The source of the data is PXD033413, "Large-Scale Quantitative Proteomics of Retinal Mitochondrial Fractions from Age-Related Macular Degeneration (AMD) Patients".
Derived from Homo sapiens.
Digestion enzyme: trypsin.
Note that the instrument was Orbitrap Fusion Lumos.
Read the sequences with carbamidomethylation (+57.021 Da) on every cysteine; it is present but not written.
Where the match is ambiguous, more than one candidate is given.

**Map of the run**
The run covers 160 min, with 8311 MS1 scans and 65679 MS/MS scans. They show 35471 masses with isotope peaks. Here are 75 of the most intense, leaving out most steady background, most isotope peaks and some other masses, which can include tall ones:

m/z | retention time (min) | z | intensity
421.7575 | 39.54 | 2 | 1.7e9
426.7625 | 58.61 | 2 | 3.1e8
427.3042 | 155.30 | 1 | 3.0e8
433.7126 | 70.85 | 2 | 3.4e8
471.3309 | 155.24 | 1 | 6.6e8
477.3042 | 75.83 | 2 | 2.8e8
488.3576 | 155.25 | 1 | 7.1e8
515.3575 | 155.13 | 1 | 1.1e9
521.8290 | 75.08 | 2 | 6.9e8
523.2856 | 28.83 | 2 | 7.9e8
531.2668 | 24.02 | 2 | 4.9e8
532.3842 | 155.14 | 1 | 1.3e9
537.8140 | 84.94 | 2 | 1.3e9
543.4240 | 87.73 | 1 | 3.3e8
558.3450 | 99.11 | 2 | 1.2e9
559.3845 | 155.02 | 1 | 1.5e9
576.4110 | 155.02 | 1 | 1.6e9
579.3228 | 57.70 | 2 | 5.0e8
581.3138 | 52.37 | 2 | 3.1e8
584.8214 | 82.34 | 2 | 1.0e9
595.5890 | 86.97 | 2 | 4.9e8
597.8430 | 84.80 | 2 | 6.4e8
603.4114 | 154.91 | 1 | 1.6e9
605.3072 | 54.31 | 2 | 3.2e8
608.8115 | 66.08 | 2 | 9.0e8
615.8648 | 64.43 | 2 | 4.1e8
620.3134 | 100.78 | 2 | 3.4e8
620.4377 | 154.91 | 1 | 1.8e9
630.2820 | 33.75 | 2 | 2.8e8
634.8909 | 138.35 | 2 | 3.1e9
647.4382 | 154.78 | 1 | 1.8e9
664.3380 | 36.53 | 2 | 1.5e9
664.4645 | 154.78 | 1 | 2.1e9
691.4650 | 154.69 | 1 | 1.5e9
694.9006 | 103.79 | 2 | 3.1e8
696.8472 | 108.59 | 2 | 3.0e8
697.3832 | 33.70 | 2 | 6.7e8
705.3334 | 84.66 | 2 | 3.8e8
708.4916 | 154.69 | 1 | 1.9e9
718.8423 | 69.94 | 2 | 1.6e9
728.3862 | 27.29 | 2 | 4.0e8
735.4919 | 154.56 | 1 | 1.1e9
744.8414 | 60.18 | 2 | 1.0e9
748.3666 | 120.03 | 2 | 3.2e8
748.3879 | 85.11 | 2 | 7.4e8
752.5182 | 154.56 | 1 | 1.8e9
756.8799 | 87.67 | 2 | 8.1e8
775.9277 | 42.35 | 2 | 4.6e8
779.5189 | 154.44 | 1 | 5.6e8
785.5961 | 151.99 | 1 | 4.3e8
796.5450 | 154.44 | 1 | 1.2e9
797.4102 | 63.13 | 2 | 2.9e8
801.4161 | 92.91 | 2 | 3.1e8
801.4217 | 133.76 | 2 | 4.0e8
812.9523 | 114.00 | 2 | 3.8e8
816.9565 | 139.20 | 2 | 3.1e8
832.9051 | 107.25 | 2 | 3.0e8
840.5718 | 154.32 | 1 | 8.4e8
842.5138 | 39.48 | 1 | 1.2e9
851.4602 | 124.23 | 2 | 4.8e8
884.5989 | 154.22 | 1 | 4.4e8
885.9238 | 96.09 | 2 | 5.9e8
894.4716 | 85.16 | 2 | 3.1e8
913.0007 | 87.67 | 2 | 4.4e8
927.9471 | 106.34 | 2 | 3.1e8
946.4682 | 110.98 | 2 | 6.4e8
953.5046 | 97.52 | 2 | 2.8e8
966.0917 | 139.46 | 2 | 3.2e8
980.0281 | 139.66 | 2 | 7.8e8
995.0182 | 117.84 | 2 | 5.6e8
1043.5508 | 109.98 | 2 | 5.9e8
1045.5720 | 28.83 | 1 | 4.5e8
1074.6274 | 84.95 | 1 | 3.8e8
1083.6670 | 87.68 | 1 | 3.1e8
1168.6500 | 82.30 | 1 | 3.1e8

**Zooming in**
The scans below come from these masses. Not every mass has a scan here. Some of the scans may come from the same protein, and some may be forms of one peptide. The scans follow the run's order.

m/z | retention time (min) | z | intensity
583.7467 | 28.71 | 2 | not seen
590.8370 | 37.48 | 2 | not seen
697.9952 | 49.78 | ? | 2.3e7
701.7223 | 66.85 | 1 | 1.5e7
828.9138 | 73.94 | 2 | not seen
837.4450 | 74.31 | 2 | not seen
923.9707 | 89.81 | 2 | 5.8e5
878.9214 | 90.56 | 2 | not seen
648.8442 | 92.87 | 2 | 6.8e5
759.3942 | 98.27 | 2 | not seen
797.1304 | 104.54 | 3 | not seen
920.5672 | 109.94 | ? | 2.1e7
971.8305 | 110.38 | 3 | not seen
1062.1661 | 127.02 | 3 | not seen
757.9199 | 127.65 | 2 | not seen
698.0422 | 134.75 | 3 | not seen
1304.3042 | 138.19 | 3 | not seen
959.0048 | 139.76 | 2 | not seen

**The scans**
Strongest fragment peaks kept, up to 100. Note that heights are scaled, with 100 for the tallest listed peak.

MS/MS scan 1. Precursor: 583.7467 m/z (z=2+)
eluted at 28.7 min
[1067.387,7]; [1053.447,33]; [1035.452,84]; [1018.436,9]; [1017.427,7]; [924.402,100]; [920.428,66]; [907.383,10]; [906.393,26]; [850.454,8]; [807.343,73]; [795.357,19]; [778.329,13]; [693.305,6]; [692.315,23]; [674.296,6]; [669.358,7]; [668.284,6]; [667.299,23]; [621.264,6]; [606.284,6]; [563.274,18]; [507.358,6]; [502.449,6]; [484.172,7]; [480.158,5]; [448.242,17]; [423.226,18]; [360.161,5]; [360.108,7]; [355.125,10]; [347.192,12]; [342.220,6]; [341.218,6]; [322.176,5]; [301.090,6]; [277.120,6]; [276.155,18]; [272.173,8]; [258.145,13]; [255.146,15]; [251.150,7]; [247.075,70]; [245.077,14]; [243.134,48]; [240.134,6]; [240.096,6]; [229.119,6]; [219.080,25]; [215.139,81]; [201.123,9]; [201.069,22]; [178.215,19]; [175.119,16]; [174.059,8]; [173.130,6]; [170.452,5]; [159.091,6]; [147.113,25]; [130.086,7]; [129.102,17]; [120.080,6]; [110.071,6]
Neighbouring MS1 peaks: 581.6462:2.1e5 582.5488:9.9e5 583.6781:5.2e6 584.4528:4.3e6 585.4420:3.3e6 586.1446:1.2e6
Candidate peptides:
* MDLDEDTAEK [99%]
Identified fragments: 147.113 is y1, 276.155 is y2, 347.192 is y3, 448.242 is y4, 563.274 is y5, 692.315 is y6, 807.343 is y7, 920.428 is y8, 1035.452 is y9, 247.075 is b2, 360.161 is b3, 129.102 is y1-H2O, 130.086 is y1-NH3, 258.145 is y2-H2O, 674.296 is y6-H2O, 1017.427 is y9-H2O, 1018.436 is y9-NH3, 219.080 is a2, 201.123 is int DL-CO, 229.119 is int DL, 245.077 is int DE, 360.108 is int DED
Probably co-isolated: LEEQDEFEK (2+), giving 243.134 is b2, 423.226 is y3, 667.299 is y5, 795.357 is y6, 924.402 is y7, 1053.447 is y8

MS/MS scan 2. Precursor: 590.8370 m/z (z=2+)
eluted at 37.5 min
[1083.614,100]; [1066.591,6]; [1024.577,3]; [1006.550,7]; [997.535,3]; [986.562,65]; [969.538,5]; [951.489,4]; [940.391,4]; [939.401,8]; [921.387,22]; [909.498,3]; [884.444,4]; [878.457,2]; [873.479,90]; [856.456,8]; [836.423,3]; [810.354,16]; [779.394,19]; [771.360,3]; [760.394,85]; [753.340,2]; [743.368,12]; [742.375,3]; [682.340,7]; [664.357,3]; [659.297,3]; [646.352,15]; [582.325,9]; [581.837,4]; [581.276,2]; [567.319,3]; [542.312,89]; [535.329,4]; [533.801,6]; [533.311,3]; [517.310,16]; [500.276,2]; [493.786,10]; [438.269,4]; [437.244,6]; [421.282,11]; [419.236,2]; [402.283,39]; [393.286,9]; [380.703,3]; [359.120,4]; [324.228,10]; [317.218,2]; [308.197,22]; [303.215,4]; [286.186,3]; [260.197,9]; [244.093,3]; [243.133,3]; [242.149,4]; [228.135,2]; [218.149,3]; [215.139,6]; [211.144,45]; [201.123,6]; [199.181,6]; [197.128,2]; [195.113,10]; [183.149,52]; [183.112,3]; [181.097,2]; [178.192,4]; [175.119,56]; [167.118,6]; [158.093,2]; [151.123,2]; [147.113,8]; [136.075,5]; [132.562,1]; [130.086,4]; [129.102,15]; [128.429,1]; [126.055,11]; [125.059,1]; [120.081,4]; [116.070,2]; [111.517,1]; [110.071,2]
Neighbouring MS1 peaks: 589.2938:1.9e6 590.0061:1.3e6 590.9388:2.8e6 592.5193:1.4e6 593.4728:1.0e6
Candidate peptides:
* PPLINEDVKR [99%]
Identified fragments: 175.119 is y1, 303.215 is y2, 402.283 is y3, 517.310 is y4, 646.352 is y5, 760.394 is y6, 380.703 is y6^2, 873.479 is y7, 437.244 is y7^2, 986.562 is y8, 493.786 is y8^2, 1083.614 is y9, 542.312 is y9^2, 195.113 is b2, 308.197 is b3, 421.282 is b4, 535.329 is b5, 779.394 is b7, 878.457 is b8, 1006.550 is b9, 158.093 is y1-NH3, 286.186 is y2-NH3, 743.368 is y6-NH3, 856.456 is y7-NH3, 969.538 is y8-NH3, 1066.591 is y9-NH3, 533.311 is y9-H2O^2, 533.801 is y9-NH3^2, 167.118 is a2, 393.286 is a4, 581.837 is p-H2O^2, 582.325 is p-NH3^2, 183.149 is int PL-CO, 211.144 is int PL, 228.135 is int IN, 244.093 is int NE, 324.228 is int PLI, 359.120 is int NED, 438.269 is int PLIN, 682.340 is int PLINED

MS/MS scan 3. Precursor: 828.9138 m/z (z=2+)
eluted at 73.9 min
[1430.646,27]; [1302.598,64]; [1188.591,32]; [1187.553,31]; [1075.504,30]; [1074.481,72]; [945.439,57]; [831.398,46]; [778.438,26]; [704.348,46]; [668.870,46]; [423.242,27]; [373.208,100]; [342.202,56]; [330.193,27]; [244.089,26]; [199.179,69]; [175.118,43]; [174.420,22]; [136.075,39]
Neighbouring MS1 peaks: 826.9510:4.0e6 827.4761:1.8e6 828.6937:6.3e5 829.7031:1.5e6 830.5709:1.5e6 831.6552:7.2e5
Candidate peptides:
* IIQDLENSSTYAFR [99%]
Identified fragments: 175.118 is y1, 831.398 is y7, 945.439 is y8, 1074.481 is y9, 1302.598 is y11, 1430.646 is y12, 199.179 is a2, 136.075 is immonium Y

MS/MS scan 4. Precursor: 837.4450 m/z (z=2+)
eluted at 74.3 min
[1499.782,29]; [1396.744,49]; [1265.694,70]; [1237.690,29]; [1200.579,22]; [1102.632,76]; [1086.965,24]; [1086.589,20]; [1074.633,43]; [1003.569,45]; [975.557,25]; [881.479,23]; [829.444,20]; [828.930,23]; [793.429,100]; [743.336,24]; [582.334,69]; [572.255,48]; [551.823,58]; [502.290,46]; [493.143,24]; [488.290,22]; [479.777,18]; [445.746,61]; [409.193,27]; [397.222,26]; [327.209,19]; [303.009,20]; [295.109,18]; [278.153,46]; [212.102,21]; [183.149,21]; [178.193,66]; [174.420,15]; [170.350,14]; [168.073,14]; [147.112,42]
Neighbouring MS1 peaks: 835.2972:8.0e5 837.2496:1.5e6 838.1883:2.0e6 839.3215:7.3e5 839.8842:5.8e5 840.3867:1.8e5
Candidate peptides:
* RTPVQPNPIVYMMK [99%]
Identified fragments: 147.112 is y1, 278.153 is y2, 409.193 is y3, 572.255 is y4, 582.334 is b5, 793.429 is b7, 397.222 is b7^2, 445.746 is b8^2, 1003.569 is b9, 502.290 is b9^2, 1102.632 is b10, 551.823 is b10^2, 1265.694 is b11, 1396.744 is b12, 1499.782 is y13-H2O, 327.209 is a3, 828.930 is p-NH3^2, 212.102 is int PN, 295.109 is int YM

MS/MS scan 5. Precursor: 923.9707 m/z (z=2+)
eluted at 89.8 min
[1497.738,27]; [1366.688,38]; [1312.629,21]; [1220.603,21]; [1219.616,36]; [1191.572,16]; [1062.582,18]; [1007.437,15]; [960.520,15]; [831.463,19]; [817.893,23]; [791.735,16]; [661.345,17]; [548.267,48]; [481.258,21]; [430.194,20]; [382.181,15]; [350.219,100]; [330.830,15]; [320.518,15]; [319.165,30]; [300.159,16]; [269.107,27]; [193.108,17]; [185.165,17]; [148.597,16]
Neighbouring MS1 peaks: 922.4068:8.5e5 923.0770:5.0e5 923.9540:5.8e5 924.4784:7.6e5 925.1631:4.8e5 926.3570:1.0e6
Candidate peptides:
* VIHMFSTAEGLLTQGDK [99%]
Identified fragments: 319.165 is y3, 548.267 is y5, 661.345 is y6, 831.463 is y8, 1219.616 is y12, 1366.688 is y13, 1497.738 is y14, 817.893 is y15^2, 350.219 is b3, 481.258 is b4, 430.194 is y4-NH3, 185.165 is a2, 269.107 is int HM

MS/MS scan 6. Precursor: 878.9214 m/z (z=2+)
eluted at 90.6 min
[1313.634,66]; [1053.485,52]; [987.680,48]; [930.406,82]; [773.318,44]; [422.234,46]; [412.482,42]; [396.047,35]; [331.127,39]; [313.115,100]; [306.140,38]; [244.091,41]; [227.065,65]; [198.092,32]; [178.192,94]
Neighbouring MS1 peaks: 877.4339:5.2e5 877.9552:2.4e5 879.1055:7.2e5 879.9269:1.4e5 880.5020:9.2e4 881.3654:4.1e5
Candidate peptides:
* DQSLFLSADEGATFQK [90%]
Identified fragments: 422.234 is y3, 1053.485 is y10, 1313.634 is y12, 244.091 is b2, 331.127 is b3, 227.065 is b2-NH3, 313.115 is b3-H2O

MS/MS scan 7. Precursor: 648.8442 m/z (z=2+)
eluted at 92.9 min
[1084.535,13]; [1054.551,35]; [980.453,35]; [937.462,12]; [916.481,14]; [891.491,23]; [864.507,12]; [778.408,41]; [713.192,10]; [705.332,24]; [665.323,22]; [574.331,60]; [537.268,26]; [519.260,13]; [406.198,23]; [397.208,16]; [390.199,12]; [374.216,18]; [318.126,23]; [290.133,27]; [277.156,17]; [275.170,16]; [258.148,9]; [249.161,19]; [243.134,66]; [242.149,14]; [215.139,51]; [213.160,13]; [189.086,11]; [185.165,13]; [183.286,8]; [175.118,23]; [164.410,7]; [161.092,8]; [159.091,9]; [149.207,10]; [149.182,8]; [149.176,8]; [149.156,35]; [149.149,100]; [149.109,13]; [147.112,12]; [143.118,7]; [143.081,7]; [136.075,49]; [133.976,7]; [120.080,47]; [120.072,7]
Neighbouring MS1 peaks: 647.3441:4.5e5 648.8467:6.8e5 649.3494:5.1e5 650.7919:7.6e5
Candidate peptides:
* LEYLLQFDQK [99%]
Identified fragments: 147.112 is y1, 275.170 is y2, 390.199 is y3, 537.268 is y4, 665.323 is y5, 778.408 is y6, 891.491 is y7, 1054.551 is y8, 243.134 is b2, 406.198 is b3, 258.148 is y2-NH3, 519.260 is y4-H2O, 215.139 is a2, 242.149 is int LQ, 249.161 is int YL-CO, 277.156 is int YL, 120.080 is immonium F, 136.075 is immonium Y

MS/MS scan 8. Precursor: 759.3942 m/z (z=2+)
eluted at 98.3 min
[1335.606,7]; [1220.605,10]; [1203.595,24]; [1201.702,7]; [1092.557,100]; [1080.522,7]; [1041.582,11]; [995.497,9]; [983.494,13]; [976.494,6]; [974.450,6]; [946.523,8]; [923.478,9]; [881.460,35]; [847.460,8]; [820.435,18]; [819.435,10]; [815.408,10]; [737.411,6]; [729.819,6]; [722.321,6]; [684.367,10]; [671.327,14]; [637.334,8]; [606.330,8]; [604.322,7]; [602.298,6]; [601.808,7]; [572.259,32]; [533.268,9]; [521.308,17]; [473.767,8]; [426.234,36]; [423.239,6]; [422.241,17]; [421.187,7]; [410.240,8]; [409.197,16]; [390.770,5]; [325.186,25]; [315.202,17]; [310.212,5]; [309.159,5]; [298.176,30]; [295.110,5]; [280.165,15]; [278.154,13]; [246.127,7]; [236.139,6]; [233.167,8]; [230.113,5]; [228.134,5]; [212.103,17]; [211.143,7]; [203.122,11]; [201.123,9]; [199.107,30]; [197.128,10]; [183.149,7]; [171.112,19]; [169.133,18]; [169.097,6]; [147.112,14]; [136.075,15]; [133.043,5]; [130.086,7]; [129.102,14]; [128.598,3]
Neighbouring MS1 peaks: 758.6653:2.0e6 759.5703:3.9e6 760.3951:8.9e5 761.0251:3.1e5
Relative to scan 4, this peptide measures about 156.10 Da lighter. Shared peaks include that scan's y1, y2, y3 and y4. Moved by the same mass: that scan's b5 to 426.234 (b4 here), b7 to 637.334 (b6 here), b9 to 847.460 (b8 here), b10 to 946.523 (b9 here).
Candidate peptides:
* TPVQPNPIVYMMK [99%]
Identified fragments: 147.112 is y1, 278.154 is y2, 409.197 is y3, 572.259 is y4, 671.327 is y5, 881.460 is y7, 995.497 is y8, 1092.557 is y9, 1220.605 is y10, 199.107 is b2, 298.176 is b3, 426.234 is b4, 637.334 is b6, 847.460 is b8, 946.523 is b9, 129.102 is y1-H2O, 130.086 is y1-NH3, 1203.595 is y10-NH3, 602.298 is y10-NH3^2, 280.165 is b3-H2O, 171.112 is a2, 169.133 is int PV-CO, 183.149 is int PI-CO, 197.128 is int PV, 211.143 is int PI, 212.103 is int PN, 228.134 is int VQ, 295.110 is int YM, 310.212 is int PIV, 325.186 is int PVQ, 422.241 is int PVQP, 521.308 is int PNPIV, 684.367 is int PNPIVY, 136.075 is immonium Y

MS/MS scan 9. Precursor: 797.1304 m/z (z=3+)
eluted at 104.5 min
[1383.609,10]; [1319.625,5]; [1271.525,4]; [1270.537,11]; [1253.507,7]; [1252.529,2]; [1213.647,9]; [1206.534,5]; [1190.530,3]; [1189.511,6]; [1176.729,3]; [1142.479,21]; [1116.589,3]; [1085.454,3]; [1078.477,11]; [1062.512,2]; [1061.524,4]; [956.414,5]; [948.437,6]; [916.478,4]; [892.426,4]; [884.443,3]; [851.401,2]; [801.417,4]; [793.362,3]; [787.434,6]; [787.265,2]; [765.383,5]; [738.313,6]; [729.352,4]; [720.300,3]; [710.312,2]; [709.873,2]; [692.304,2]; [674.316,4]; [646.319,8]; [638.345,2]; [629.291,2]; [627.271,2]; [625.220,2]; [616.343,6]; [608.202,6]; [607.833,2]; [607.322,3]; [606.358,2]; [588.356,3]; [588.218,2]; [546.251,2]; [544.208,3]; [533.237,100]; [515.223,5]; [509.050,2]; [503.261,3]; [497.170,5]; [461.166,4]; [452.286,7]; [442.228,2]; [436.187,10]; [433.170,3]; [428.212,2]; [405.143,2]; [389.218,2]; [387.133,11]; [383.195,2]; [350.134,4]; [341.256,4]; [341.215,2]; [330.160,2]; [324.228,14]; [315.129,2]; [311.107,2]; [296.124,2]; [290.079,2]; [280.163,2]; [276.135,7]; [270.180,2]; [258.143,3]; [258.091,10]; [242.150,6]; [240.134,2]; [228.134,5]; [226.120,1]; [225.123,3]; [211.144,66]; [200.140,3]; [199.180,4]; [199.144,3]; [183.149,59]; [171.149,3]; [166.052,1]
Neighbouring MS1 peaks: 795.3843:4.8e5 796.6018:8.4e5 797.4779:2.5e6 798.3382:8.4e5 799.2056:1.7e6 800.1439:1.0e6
Candidate peptides:
* VVALASKPLPTVPSLEAAQQLTR [90%]
Identified fragments: 787.434 is y7, 916.478 is y8, 1116.589 is y10, 1213.647 is y11, 607.322 is y11^2, 199.144 is b2, 270.180 is b3, 1176.729 is b12, 171.149 is a2

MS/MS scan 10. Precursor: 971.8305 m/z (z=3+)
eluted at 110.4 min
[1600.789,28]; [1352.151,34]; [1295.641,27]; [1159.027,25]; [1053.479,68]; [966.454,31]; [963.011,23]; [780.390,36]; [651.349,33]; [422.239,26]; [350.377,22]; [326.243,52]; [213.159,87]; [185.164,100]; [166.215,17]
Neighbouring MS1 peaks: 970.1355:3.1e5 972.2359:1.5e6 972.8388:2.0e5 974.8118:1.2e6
Candidate peptides:
* VILVSSSLSDRDQSLFLSADEGATFQK [90%]
Identified fragments: 422.239 is y3, 651.349 is y6, 780.390 is y7, 966.454 is y9, 1053.479 is y10, 213.159 is b2, 326.243 is b3, 1295.641 is y12-H2O, 185.164 is a2

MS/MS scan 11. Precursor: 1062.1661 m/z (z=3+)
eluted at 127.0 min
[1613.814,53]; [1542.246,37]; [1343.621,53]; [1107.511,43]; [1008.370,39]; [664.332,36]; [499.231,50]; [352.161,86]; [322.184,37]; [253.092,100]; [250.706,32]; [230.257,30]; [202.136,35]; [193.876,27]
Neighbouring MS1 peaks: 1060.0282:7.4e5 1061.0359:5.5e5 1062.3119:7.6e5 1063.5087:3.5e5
Candidate peptides:
* DHVFWSVSGVDADPDLVHVEAQDLGGDFR at M+2 [90%]
Identified fragments: 322.184 is y2, 664.332 is y6, 1107.511 is y10, 1343.621 is y12, 253.092 is b2, 352.161 is b3, 499.231 is b4

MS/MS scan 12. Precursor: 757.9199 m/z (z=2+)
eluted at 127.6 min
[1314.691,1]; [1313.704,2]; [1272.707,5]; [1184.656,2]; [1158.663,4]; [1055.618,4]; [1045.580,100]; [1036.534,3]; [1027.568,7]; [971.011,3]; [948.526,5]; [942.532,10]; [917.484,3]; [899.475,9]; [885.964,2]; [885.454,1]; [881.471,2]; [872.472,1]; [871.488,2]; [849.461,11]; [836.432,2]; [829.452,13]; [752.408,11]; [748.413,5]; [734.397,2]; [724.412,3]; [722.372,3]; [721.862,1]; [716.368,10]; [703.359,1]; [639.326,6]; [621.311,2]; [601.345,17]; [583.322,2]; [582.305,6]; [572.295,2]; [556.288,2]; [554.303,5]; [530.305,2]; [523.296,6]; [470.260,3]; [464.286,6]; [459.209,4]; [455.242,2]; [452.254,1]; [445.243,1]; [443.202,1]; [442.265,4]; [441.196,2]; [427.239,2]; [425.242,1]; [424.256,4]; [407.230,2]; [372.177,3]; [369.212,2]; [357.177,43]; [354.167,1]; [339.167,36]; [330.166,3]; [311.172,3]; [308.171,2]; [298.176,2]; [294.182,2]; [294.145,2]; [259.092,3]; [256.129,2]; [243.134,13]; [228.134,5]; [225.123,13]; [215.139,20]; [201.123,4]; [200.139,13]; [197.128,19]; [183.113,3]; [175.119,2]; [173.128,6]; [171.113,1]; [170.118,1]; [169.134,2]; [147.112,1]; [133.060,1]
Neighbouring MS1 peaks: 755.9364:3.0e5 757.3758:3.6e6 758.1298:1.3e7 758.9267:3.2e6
Candidate peptides: unknown

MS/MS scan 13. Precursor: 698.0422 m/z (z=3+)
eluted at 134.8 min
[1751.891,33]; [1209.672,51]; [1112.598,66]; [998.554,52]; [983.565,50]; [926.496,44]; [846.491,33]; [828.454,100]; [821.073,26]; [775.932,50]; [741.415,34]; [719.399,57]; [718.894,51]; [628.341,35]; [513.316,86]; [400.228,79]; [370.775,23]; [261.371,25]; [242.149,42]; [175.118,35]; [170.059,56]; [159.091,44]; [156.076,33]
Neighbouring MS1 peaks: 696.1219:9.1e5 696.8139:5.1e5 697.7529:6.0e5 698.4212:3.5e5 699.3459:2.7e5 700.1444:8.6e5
Candidate peptides:
* LQWDLPDQIHSSISLALR [90%]
Identified fragments: 175.118 is y1, 983.565 is y9, 718.894 is y13^2, 242.149 is b2, 400.228 is a3, 159.091 is immonium W, 719.399 is y13^2 M+1

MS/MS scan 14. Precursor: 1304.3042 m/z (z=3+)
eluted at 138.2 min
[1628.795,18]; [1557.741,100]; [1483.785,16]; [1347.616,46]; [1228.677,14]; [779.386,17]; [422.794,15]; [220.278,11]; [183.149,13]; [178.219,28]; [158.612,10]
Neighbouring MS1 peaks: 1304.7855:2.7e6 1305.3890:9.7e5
Candidate peptides:
* TLGGYSWGLGPAPLLSPDPSSASAAPIGSGEDEVQQTAAR [60%]
Identified fragments: 1347.616 is y13, 1557.741 is y15, 779.386 is y15^2, 1628.795 is y16, 1483.785 is b15

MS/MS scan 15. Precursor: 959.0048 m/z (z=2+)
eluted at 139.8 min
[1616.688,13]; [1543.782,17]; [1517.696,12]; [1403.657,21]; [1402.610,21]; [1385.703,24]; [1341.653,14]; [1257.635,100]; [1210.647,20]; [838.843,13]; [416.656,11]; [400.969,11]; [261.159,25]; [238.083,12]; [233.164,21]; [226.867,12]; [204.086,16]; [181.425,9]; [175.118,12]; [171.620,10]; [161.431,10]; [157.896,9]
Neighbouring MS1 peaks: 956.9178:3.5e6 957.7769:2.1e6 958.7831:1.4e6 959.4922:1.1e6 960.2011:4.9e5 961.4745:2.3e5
Candidate peptides:
* FLLSAQPLQLQAWMDR [90%]
Identified fragments: 175.118 is y1, 1257.635 is y10, 1385.703 is y11, 1543.782 is y13, 261.159 is b2, 233.164 is a2

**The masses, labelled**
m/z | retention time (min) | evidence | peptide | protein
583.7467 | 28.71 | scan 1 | MDLDEDTAEK | HSD17B7
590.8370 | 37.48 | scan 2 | PPLINEDVKR | RPN1
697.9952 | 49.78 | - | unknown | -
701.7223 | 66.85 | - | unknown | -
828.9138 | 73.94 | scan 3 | IIQDLENSSTYAFR | TRIM36
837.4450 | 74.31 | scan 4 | RTPVQPNPIVYMMK | NDUFB10
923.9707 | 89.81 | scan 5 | VIHMFSTAEGLLTQGDK | HSD17B7
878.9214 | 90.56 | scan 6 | DQSLFLSADEGATFQK | SORCS2
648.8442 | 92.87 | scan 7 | LEYLLQFDQK | FYCO1
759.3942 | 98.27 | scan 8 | TPVQPNPIVYMMK | NDUFB10
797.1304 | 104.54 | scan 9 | VVALASKPLPTVPSLEAAQQLTR | ATP13A2
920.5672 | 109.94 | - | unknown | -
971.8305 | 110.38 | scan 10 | VILVSSSLSDRDQSLFLSADEGATFQK | SORCS2
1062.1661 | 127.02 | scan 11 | DHVFWSVSGVDADPDLVHVEAQDLGGDFR at M+2 | SORCS2
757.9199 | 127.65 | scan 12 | unknown | -
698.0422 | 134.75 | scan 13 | LQWDLPDQIHSSISLALR | CPT1C
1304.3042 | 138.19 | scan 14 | TLGGYSWGLGPAPLLSPDPSSASAAPIGSGEDEVQQTAAR (uncertain) | TMEM161A, if the peptide is right
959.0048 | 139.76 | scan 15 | FLLSAQPLQLQAWMDR | ARR3

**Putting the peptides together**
- Scans 1 and 5: 2 peptides of 3-keto-steroid reductase/17-beta-hydroxysteroid dehydrogenase 7 (HSD17B7, P56937). These scans cover residues 113-129 and 302-311 of its 341 residues.
- Scans 4 and 8: 2 peptides of NADH dehydrogenase [ubiquinone] 1 beta subcomplex subunit 10 (NDUFB10, O96000). These scans cover residues 16-29 of its 172 residues.
- Scans 6, 10 and 11: 3 peptides of VPS10 domain-containing receptor SorCS2 (SORCS2, Q96PQ0). These scans cover residues 217-243 and 292-320 of its 1159 residues.